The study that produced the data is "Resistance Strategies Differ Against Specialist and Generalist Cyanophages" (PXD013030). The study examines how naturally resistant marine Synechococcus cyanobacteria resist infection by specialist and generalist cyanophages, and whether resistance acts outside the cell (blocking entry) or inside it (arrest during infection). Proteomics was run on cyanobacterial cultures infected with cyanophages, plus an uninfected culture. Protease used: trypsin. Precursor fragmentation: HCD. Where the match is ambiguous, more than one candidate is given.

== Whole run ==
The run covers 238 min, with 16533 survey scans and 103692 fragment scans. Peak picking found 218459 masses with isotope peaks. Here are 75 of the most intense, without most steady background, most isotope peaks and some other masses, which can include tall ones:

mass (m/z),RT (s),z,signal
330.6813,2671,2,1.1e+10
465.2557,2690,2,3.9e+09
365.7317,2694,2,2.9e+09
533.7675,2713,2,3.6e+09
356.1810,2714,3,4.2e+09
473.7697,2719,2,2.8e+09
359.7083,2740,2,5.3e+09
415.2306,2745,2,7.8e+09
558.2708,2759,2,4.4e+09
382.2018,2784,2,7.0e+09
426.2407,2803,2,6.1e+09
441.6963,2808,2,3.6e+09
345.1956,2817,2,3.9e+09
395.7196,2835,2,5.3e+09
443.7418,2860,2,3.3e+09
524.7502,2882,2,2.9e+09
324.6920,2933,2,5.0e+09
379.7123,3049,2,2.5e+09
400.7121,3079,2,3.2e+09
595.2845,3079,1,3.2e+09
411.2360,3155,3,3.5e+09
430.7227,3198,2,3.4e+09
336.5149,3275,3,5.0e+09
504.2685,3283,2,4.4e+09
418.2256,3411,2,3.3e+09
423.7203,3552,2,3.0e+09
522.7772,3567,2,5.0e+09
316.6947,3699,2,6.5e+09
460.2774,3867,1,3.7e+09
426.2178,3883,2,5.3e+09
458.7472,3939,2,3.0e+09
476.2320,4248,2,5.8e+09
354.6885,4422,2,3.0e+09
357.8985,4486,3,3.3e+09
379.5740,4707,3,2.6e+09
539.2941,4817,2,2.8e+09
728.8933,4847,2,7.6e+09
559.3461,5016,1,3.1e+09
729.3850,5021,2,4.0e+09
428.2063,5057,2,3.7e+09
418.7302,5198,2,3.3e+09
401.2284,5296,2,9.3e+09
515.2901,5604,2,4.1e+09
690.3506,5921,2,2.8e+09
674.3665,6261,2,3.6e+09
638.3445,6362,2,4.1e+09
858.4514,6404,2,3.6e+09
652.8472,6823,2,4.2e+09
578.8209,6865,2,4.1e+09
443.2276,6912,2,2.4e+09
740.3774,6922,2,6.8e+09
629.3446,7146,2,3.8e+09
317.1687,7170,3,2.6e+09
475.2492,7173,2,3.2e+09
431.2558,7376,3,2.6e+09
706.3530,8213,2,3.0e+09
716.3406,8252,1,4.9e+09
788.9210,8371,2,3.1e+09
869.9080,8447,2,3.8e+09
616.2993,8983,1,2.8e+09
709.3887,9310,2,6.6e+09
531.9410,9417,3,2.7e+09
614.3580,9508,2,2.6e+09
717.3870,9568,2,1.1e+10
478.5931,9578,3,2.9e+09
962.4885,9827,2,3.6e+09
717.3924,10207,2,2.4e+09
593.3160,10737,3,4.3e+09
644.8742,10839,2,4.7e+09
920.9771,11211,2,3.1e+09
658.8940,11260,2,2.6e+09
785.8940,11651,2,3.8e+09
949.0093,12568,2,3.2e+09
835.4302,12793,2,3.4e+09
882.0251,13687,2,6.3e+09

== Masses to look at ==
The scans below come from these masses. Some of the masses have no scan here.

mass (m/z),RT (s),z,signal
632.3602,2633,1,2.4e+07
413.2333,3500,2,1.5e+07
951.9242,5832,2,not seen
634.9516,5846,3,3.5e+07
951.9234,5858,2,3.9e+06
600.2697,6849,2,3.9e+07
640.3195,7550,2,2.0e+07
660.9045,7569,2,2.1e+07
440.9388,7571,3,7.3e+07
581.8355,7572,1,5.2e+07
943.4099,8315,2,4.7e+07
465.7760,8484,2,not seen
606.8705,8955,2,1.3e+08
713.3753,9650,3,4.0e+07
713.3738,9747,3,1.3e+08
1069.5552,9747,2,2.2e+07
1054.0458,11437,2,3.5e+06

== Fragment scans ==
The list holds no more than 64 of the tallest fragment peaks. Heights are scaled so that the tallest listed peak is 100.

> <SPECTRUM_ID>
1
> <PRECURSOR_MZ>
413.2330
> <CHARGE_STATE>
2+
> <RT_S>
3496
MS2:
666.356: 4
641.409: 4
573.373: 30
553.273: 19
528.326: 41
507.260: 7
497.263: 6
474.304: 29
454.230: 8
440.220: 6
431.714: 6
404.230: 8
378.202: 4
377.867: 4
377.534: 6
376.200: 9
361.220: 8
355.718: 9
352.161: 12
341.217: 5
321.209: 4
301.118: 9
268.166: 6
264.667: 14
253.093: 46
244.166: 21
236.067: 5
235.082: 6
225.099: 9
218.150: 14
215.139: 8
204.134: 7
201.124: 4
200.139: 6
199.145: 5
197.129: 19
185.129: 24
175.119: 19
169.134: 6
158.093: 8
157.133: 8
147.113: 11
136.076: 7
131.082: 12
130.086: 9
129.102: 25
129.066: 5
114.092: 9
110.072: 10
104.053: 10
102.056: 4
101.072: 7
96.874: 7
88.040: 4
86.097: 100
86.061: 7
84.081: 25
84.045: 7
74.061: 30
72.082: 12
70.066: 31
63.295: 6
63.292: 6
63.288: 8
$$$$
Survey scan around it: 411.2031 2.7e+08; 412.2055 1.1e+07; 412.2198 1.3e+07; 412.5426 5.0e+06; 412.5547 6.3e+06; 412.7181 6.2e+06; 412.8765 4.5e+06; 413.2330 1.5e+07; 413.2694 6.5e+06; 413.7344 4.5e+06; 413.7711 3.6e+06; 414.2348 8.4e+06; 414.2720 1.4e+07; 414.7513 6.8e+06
Candidates:
  DHVLSVR (prob. 95%)
Fragment annotation:
86.097 imm. L/I
253.093 b2
573.373 y5
474.304 y4
175.119 y1
72.082 imm. V
352.161 b3
110.072 imm. H
355.718 y6 2+
225.099 a2
404.230 precursor-H2O 2+
158.093 y1-NH3
361.220 y3
235.082 b2-H2O
88.040 a1

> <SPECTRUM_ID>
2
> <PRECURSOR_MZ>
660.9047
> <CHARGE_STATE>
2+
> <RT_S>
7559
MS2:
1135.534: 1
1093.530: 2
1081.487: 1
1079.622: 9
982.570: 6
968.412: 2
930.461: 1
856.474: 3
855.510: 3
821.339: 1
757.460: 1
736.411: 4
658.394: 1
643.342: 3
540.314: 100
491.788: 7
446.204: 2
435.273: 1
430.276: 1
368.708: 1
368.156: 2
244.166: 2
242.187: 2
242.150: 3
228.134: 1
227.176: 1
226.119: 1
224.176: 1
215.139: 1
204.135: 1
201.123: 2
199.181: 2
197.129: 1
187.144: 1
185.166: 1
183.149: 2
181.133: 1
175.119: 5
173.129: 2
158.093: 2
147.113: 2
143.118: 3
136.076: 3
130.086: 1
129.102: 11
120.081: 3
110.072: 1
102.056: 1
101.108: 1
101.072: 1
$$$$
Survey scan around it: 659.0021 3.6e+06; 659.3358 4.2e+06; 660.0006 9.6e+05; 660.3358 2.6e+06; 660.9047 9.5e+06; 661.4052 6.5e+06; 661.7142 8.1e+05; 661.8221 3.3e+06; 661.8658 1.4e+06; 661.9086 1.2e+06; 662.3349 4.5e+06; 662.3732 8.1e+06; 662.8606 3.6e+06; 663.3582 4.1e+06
Candidates:
  KLPPQVVEAALR (prob. 99%)
Fragment annotation:
540.314 y10 2+
1079.622 y10
491.788 y9 2+
982.570 y9
175.119 y1
242.187 b2
158.093 y1-NH3
658.394 y6
224.176 b2-H2O
228.134 internal QV
101.072 imm. Q
101.108 a1
757.460 y7
226.119 internal PQ
102.056 imm. E
430.276 y4

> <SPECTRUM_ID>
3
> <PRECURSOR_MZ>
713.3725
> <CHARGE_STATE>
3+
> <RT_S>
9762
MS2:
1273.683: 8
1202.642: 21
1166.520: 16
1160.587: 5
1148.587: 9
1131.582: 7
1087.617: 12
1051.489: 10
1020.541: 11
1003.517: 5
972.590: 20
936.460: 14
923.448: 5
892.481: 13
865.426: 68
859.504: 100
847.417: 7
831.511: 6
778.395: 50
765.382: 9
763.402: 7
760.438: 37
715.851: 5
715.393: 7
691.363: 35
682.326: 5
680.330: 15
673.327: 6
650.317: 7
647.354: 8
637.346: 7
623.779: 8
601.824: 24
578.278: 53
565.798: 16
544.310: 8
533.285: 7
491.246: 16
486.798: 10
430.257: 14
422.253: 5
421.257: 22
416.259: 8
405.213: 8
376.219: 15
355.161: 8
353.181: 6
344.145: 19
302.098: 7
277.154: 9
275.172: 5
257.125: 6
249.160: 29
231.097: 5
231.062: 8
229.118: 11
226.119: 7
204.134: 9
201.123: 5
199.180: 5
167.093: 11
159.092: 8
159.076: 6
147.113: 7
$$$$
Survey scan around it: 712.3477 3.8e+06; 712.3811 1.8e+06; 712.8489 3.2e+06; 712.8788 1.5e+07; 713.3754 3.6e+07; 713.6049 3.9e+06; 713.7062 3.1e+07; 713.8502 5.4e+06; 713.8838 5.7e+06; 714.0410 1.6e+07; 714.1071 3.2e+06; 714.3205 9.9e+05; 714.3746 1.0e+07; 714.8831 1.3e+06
Candidates:
  LLH[Carbamidomethyl]PELVIDDASSLSDTQK (prob. 60%)
  [Carbamidomethyl]-LLHPELVIDDASSLSDTQK (prob. 10%)
Fragment annotation (top candidate):
859.504 b7
865.426 y8
578.278 y5
778.395 y7
760.438 b6
691.363 y6
601.824 b10 2+
421.257 b3
1202.642 b10
972.590 b8
344.145 internal IDD
1166.520 y11
491.246 y4
376.219 y3
936.460 y9
430.257 b7 2+
1087.617 b9
229.118 internal ID
1051.489 y10
486.798 b8 2+
647.354 b5
231.062 internal DD
544.310 b9 2+
1273.683 b11
637.346 b11 2+
147.113 y1
302.098 internal DDA
847.417 y8-H2O
159.076 internal AS
831.511 a7
275.172 y2
199.180 a2
201.123 internal SL

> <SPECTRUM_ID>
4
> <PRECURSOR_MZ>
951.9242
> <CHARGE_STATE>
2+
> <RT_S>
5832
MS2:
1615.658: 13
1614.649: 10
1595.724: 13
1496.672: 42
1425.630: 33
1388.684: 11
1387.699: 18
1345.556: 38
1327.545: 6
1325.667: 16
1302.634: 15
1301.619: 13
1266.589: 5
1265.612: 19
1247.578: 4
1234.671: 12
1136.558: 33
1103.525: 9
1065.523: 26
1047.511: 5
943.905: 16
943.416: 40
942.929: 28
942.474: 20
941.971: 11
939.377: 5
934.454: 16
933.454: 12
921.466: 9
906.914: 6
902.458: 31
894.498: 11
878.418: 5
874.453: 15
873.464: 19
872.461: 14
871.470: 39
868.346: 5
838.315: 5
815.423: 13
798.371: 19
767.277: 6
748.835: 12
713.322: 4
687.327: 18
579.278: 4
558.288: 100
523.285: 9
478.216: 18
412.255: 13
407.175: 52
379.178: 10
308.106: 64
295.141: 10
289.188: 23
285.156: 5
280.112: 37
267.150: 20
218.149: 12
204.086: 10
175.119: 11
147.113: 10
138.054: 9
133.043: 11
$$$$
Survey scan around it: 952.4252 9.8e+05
Candidates:
  C[Carbamidomethyl]FVAC[Carbamidomethyl]EAYSKEPGDAAK (prob. 99%)
Fragment annotation:
558.288 y6
308.106 b2
407.175 b3
1496.672 y14
943.416 precursor-NH3 2+
1345.556 b11
280.112 a2
1425.630 y13
1136.558 y11
902.458 y9
942.929 precursor-H2O 2+
1065.523 y10
289.188 y3
1265.612 y12
798.371 y15 2+
687.327 y7
478.216 b4
815.423 y8
1615.658 b14 iso1
1595.724 y15
748.835 y14 2+
218.149 y2
133.043 a1
1614.649 b14
147.113 y1
379.178 a3
1327.545 b11-H2O
767.277 b6
838.315 b7
1047.511 y10-H2O
1247.578 y12-H2O
713.322 y13 2+

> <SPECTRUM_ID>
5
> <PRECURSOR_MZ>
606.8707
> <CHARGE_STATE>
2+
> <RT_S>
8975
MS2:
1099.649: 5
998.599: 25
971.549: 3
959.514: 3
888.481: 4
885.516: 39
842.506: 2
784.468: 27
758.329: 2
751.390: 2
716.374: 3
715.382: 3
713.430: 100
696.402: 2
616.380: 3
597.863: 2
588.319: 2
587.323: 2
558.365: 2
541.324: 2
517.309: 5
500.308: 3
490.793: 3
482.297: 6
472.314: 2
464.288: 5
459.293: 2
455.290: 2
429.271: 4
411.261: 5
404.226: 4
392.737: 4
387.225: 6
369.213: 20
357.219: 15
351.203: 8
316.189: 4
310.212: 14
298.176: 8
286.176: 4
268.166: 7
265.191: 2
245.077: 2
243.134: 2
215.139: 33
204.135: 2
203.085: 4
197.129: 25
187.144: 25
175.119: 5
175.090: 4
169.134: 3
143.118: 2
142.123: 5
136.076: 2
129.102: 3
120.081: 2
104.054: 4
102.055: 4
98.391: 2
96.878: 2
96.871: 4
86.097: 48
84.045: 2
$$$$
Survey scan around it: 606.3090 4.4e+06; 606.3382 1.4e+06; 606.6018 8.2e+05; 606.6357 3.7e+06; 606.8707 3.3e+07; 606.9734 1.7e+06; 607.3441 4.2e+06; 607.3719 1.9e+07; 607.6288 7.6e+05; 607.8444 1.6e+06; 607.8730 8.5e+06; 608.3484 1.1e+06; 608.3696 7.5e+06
Candidates:
  ITLTAPVLSAAR (prob. 99%)
Fragment annotation:
713.430 y7
86.097 imm. L/I
885.516 y9
215.139 b2
784.468 y8
197.129 b2-H2O
187.144 a2
998.599 y10
369.213 internal TAPV
357.219 y7 2+
310.212 b3-H2O
298.176 internal TLT-H2O
268.166 internal APV
387.225 internal TLTA
482.297 b5-H2O
175.119 y1
1099.649 y11
411.261 b4-H2O
517.309 y5
316.189 internal TLT
429.271 b4
392.737 y8 2+
404.226 y4
286.176 internal LTA
500.308 b5
616.380 y6
696.402 y7-NH3
472.314 a5
597.863 precursor-H2O 2+
541.324 y11-H2O 2+

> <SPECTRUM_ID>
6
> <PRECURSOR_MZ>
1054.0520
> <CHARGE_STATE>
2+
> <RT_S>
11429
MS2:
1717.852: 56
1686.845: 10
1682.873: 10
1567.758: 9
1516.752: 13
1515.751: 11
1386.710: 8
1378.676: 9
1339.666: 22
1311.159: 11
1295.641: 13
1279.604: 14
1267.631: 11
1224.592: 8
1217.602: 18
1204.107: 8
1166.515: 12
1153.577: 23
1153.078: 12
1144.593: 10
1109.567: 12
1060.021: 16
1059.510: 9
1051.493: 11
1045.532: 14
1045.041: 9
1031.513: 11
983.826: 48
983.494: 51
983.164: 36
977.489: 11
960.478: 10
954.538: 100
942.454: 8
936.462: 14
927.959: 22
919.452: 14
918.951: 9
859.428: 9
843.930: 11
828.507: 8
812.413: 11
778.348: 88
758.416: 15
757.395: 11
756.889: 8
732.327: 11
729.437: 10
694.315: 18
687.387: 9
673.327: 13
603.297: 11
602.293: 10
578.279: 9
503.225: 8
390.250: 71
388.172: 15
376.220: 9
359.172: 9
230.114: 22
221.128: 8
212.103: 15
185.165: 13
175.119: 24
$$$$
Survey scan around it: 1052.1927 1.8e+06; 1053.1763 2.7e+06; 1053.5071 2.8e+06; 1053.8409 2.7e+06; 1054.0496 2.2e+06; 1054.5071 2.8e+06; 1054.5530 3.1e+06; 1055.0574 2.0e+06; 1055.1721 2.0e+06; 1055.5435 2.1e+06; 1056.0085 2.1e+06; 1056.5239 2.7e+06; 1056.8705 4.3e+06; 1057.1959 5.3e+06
Candidates:
  [Delta:H(2)C(2)]-LLHPELVIDDASSLSDTQK (prob. 85%)
Fragment annotation:
390.250 b3
1717.852 y16
927.959 y17 2+
1279.604 y12
936.462 y9
1045.532 precursor-NH3 2+
919.452 y17-H2O 2+ iso1
1166.515 y11
1051.493 y10
729.437 b6
578.279 y5
918.951 y17-H2O 2+
376.220 y3
1045.041 precursor-H2O 2+
1378.676 y13
859.428 y16 2+
828.507 b7

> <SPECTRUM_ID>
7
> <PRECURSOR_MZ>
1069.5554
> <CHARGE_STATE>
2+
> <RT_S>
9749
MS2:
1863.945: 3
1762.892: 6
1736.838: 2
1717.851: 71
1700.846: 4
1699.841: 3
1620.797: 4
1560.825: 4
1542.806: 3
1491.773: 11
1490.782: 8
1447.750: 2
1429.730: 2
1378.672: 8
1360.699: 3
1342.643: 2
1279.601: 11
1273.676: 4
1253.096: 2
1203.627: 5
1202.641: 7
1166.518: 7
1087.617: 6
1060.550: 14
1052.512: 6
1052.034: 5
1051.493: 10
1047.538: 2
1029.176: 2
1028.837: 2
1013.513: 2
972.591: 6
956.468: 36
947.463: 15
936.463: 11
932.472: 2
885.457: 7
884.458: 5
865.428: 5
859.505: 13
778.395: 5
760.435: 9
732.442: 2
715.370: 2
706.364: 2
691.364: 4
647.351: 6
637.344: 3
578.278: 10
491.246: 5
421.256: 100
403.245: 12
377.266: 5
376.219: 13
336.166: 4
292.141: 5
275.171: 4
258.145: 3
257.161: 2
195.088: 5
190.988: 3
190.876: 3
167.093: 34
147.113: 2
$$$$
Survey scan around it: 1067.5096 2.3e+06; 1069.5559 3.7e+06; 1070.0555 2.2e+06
Relative to scan 6, the neutral mass is about 31.01 Da heavier. Recurring here: scan 6's y3, y5, y9, y10, y11, y12, y13 and y16. Shifted by that mass: scan 6's b3 to 421.256, b6 to 760.435, b7 to 859.505.
Candidates:
  LLH[Carbamidomethyl]PELVIDDASSLSDTQK (prob. 90%)
Fragment annotation:
421.256 b3
1717.851 y16
956.468 y17 2+
947.463 y17-H2O 2+
1060.550 precursor-H2O 2+
376.219 y3
859.505 b7
403.245 b3-H2O
1279.601 y12
936.463 y9
578.278 y5
1051.493 y10
760.435 b6
1378.672 y13
1166.518 y11
1202.641 b10
972.591 b8
1762.892 b16
1087.617 b9
647.351 b5
292.141 internal H[Carbamidomethyl]P
778.395 y7
491.246 y4
865.428 y8
1620.797 y15
1700.846 y16-H2O iso1
1273.676 b11
275.171 y2
1560.825 b14
691.364 y6
1699.841 y16-H2O
258.145 y2-NH3
1542.806 b14-H2O
1863.945 b17
637.344 b11 2+
1447.750 b13
147.113 y1
932.472 b17 2+
715.370 b13-H2O 2+
257.161 y2-H2O
732.442 a6
1429.730 b13-H2O

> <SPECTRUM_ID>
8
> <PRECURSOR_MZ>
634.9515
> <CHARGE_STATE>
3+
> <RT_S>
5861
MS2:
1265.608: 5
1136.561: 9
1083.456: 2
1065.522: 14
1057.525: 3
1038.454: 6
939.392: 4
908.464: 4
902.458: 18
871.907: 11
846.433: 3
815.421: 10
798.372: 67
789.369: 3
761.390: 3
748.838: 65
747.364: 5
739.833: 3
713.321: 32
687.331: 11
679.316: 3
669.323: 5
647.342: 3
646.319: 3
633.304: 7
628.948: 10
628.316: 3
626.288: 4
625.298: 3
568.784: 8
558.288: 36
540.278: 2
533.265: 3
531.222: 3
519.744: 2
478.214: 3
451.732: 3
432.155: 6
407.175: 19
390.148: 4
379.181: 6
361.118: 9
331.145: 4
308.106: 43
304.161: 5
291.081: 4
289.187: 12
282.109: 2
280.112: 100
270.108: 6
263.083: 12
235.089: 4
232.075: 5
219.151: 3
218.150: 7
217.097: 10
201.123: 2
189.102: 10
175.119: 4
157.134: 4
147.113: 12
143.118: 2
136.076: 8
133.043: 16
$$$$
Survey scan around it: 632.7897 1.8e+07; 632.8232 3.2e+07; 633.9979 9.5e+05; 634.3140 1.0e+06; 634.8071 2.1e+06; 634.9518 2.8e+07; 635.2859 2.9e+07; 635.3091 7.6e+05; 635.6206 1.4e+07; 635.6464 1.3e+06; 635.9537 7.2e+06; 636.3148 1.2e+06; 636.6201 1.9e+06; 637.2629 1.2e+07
Same neutral mass as scan 4, in a different charge state and at about the same time. The peaks in common include that scan's y8, y9, y10, y11, y12, y13 2+, y14 2+ and y15 2+.
Candidates:
  C[Carbamidomethyl]FVAC[Carbamidomethyl]EAYSKEPGDAAK (prob. 99%)
Fragment annotation:
280.112 a2
798.372 y15 2+
748.838 y14 2+
308.106 b2
558.288 y6
713.321 y13 2+
407.175 b3
902.458 y9
133.043 a1
1065.522 y10
289.187 y3
147.113 y1
687.331 y7
871.907 y16 2+
815.421 y8
628.948 precursor-H2O 3+
1136.561 y11
361.118 internal AC[Carbamidomethyl]E
568.784 y11 2+
136.076 imm. Y
218.150 y2
633.304 y12 2+
379.181 a3
432.155 internal AC[Carbamidomethyl]EA
270.108 internal PGD
1265.608 y12
232.075 internal AC[Carbamidomethyl]
669.323 y7-H2O
331.145 internal VAC[Carbamidomethyl]
739.833 y14-H2O 2+
789.369 y15-H2O 2+
533.265 y10 2+
478.214 b4
451.732 y9 2+
540.278 y6-H2O
201.123 y2-NH3

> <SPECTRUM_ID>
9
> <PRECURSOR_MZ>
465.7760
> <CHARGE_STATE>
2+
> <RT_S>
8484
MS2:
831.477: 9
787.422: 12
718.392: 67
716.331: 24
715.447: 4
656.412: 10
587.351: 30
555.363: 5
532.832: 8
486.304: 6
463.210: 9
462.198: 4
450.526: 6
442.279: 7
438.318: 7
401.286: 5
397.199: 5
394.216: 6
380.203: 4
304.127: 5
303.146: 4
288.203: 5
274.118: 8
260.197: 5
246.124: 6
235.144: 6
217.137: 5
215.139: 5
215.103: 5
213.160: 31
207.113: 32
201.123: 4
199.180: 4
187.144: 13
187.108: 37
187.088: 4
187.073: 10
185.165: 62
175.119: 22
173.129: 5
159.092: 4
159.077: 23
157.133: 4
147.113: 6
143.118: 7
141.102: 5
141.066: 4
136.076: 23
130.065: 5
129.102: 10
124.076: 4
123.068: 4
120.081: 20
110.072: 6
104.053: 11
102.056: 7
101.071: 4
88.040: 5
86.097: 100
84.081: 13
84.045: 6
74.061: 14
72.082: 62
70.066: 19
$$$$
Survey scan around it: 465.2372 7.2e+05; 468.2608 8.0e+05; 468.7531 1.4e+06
Candidates:
  VLMGELIR (prob. 99%)
Fragment annotation:
86.097 imm. L/I
718.392 y6
185.165 a2
72.082 imm. V
213.160 b2
587.351 y5
159.077 internal GE-CO
175.119 y1
104.053 imm. M
187.073 internal GE
831.477 y7
102.056 imm. E
84.045 imm. E-H2O
288.203 y2
401.286 y3

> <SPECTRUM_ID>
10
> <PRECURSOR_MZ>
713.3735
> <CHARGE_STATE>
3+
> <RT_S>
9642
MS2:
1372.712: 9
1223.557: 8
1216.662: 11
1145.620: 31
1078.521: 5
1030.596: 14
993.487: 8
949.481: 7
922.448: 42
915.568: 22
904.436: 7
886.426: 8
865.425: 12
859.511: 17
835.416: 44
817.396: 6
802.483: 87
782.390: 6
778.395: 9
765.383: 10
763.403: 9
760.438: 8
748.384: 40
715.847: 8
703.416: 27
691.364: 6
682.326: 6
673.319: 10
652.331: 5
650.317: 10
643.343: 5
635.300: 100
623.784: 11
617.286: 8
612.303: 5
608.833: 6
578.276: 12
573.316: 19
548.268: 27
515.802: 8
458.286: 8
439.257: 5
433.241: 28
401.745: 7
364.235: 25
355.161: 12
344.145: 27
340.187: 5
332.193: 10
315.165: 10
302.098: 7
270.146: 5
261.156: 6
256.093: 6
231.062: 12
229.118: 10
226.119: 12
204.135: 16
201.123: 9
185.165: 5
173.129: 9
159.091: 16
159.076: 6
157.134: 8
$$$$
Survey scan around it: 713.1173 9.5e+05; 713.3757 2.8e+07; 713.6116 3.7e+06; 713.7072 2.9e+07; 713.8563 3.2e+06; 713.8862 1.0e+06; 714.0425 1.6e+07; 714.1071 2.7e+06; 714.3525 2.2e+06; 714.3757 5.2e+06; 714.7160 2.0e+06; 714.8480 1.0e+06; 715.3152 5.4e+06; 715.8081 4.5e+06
Candidates: unidentified

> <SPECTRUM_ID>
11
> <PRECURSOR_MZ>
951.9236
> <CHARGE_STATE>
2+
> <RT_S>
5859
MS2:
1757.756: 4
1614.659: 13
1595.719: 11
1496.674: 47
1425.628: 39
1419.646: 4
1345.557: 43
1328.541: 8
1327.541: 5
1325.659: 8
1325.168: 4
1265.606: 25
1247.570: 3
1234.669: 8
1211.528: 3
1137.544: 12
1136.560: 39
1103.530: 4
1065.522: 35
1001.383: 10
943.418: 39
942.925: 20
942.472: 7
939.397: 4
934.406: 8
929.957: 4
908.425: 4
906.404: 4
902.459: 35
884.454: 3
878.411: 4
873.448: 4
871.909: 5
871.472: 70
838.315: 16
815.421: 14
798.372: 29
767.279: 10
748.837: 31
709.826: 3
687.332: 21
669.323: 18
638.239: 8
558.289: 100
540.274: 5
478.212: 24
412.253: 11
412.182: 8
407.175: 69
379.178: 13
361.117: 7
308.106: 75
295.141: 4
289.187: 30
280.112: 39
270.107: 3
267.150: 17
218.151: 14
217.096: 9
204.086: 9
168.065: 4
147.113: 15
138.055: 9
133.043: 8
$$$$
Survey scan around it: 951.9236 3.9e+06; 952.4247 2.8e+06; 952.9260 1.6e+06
Same neutral mass as scan 8, in a different charge state and at about the same time. Shared peaks include that scan's y8, y9, y10, y11, y12, y14 2+, y15 2+ and y16 2+.
Candidates:
  C[Carbamidomethyl]FVAC[Carbamidomethyl]EAYSKEPGDAAK (prob. 99%)
Fragment annotation:
558.289 y6
308.106 b2
407.175 b3
1496.674 y14
1345.557 b11
1425.628 y13
943.418 precursor-NH3 2+
1136.560 y11
280.112 a2
902.459 y9
1065.522 y10
748.837 y14 2+
289.187 y3
798.372 y15 2+
1265.606 y12
478.212 b4
687.332 y7
942.925 precursor-H2O 2+
669.323 y7-H2O
838.315 b7
147.113 y1
815.421 y8
218.151 y2
1614.659 b14
379.178 a3
1001.383 b8
767.279 b6
1328.541 b11-NH3
133.043 a1
638.239 b5
412.182 internal PGDAA
361.117 internal AC[Carbamidomethyl]E
1327.541 b11-H2O
871.909 y16 2+
540.274 y6-H2O
884.454 y9-H2O
270.107 internal PGD

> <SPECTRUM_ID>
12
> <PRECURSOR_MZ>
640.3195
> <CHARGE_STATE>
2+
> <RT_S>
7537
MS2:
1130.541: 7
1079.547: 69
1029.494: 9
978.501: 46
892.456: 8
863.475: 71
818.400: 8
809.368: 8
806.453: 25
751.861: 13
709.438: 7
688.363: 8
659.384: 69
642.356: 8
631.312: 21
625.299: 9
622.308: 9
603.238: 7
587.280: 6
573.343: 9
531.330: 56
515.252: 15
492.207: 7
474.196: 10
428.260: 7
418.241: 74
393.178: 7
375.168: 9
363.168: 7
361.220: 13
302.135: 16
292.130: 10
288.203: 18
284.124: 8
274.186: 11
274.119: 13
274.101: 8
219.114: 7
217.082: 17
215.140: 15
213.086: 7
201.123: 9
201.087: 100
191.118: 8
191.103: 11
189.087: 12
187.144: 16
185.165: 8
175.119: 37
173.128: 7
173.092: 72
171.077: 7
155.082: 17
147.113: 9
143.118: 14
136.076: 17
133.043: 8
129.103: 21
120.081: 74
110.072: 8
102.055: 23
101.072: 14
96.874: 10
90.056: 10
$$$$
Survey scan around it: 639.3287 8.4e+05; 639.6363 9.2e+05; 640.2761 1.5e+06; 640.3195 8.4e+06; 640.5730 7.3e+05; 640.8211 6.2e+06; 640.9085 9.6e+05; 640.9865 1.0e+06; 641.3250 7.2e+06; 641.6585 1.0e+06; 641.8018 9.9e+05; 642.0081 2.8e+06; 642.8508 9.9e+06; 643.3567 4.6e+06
Candidates:
  AETDGFQLGSVR (prob. 99%)
Fragment annotation:
201.087 b2
120.081 imm. F
418.241 y4
173.092 a2
863.475 y8
1079.547 y10
659.384 y6
531.330 y5
978.501 y9
175.119 y1
806.453 y7
102.055 imm. E
631.312 precursor-H2O 2+
217.082 internal TD
302.135 b3
101.072 imm. Q
361.220 y3
189.087 internal TD-CO
274.186 y2
642.356 y6-NH3
274.101 internal TDG
284.124 b3-H2O
603.238 b6-H2O

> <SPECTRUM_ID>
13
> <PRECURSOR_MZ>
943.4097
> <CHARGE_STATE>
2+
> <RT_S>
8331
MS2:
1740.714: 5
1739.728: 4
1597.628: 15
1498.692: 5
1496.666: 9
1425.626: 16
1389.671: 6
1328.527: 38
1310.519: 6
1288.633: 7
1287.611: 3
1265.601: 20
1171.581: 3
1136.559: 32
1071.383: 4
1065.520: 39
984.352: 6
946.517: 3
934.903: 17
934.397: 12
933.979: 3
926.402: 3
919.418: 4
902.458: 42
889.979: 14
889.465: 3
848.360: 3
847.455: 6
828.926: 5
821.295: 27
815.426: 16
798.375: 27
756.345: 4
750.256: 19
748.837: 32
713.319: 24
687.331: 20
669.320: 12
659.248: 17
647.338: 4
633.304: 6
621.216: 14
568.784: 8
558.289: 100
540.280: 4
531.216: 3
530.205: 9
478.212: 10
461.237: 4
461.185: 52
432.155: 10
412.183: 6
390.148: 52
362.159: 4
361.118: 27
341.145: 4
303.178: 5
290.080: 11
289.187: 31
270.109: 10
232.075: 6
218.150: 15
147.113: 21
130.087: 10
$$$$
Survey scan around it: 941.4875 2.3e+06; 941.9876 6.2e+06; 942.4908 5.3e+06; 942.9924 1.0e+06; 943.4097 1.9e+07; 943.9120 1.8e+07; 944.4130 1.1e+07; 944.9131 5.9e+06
Against scan 11, this peptide measures about 17.03 Da lighter. Shared peaks include scan 11's y9, y10, y11, y12, y13, y14, y14 2+ and y15 2+. Moved by the same mass: that scan's b3 to 390.148, b4 to 461.185, b5 to 621.216, b6 to 750.256, b7 to 821.295.
Candidates:
  C[Pyro-carbamidomethyl]FVAC[Carbamidomethyl]EAYSKEPGDAAK (prob. 75%)
Fragment annotation:
558.289 y6
461.185 b4
390.148 b3
902.458 y9
1065.520 y10
1328.527 b11
748.837 y14 2+
1136.559 y11
289.187 y3
361.118 internal AC[Carbamidomethyl]E
821.295 b7
798.375 y15 2+
713.319 y13 2+
147.113 y1
687.331 y7
1265.601 y12
750.256 b6
934.903 precursor-NH3 2+
1425.626 y13
815.426 y8
218.150 y2
1597.628 b14
621.216 b5
669.320 y7-H2O
934.397 precursor-H2O 2+
290.080 internal C[Carbamidomethyl]E
478.212 internal FVAC[Carbamidomethyl]
270.109 internal PGD
432.155 internal AC[Carbamidomethyl]EA
130.087 y1-NH3
1496.666 y14
568.784 y11 2+
984.352 b8
232.075 internal AC[Carbamidomethyl]
1310.519 b11-H2O
633.304 y12 2+
412.183 internal PGDAA
540.280 y6-H2O
341.145 internal PGDA
1071.383 b9
461.237 y5

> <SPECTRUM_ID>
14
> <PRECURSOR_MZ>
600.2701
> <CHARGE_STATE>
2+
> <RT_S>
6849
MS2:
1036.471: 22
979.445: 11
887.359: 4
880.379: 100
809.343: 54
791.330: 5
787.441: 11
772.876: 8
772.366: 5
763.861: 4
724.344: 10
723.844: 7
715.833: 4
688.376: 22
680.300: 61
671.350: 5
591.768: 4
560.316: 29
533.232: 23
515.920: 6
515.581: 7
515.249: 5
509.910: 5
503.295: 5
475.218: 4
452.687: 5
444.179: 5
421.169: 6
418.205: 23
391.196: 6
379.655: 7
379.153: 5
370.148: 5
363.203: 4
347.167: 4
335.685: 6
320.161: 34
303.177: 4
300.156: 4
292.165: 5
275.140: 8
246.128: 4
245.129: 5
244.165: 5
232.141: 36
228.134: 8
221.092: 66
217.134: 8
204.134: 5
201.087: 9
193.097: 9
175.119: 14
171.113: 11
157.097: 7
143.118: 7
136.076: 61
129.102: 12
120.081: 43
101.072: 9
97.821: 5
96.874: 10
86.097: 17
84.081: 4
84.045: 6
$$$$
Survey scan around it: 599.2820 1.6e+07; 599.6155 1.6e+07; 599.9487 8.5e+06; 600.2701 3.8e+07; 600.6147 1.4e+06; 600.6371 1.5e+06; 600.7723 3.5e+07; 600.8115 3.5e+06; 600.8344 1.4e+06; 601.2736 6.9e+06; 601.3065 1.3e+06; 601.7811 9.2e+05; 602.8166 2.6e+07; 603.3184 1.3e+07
Candidates:
  YGVAEFDADGR (prob. 99%)
Fragment annotation:
880.379 y8
221.092 b2
136.076 imm. Y
680.300 y6
809.343 y7
120.081 imm. F
232.141 y2
320.161 b3
533.232 y5
418.205 y4
1036.471 y10
175.119 y1
129.102 internal GV-CO
171.113 internal VA
979.445 y9
193.097 a2
201.087 internal AE
228.134 internal GVA
143.118 internal VA-CO
157.097 internal GV
84.045 imm. E-H2O
391.196 b4
791.330 y7-H2O
292.165 a3
363.203 a4
300.156 internal VAE
347.167 y3

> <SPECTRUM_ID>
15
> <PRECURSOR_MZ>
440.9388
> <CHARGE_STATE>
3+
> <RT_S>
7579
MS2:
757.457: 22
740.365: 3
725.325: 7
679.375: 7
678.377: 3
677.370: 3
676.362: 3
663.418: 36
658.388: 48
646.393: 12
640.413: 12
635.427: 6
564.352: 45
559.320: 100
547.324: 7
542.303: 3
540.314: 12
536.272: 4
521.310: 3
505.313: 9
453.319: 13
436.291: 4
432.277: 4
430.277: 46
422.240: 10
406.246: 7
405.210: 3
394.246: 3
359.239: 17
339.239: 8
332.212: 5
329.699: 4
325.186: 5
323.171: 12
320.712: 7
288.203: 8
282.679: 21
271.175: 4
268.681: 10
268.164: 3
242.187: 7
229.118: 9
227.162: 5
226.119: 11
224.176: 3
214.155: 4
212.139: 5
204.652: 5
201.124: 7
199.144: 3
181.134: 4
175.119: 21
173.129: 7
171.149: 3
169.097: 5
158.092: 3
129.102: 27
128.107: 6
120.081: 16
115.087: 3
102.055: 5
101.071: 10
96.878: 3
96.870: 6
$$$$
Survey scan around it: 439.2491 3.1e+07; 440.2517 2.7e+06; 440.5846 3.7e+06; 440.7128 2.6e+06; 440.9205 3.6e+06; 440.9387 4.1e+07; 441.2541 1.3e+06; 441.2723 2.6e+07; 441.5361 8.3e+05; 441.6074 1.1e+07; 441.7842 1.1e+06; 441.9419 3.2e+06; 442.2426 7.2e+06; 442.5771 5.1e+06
Same neutral mass as scan 2, in a different charge state and at about the same time. The peaks in common include that scan's b2, y1, y4, y6, y7 and y10 2+.
Candidates:
  KLPPQVVEAALR (prob. 99%)
Fragment annotation:
559.320 y5
658.388 y6
430.277 y4
564.352 b5
663.418 b6
757.457 y7
175.119 y1
282.679 b5 2+
359.239 y3
646.393 b6-NH3
540.314 y10 2+
323.171 internal PPQ
226.119 internal PQ
101.071 imm. Q
422.240 internal PPQV
229.118 internal VE
339.239 b3
288.203 y2
201.124 internal VE-CO
547.324 b5-NH3
242.187 b2
635.427 a6
102.055 imm. E
325.186 internal PQV
332.212 b6 2+
436.291 b4
271.175 y2-NH3
329.699 y6 2+
171.149 internal VV-CO
199.144 internal VV
521.310 internal PPQVV
158.092 y1-NH3
224.176 b2-H2O

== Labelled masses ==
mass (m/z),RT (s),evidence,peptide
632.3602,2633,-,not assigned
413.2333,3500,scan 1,DHVLSVR
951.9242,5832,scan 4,C[Carbamidomethyl]FVAC[Carbamidomethyl]EAYSKEPGDAAK
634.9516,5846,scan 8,C[Carbamidomethyl]FVAC[Carbamidomethyl]EAYSKEPGDAAK
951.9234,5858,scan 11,C[Carbamidomethyl]FVAC[Carbamidomethyl]EAYSKEPGDAAK
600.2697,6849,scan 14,YGVAEFDADGR
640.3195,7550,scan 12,AETDGFQLGSVR
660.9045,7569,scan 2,KLPPQVVEAALR
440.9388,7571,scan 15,KLPPQVVEAALR
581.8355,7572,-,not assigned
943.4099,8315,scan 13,C[Pyro-carbamidomethyl]FVAC[Carbamidomethyl]EAYSKEPGDAAK (uncertain)
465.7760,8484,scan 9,VLMGELIR
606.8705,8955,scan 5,ITLTAPVLSAAR
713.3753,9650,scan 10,not assigned
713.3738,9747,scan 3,LLH[Carbamidomethyl]PELVIDDASSLSDTQK (uncertain)
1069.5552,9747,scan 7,LLH[Carbamidomethyl]PELVIDDASSLSDTQK
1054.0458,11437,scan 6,[Delta:H(2)C(2)]-LLHPELVIDDASSLSDTQK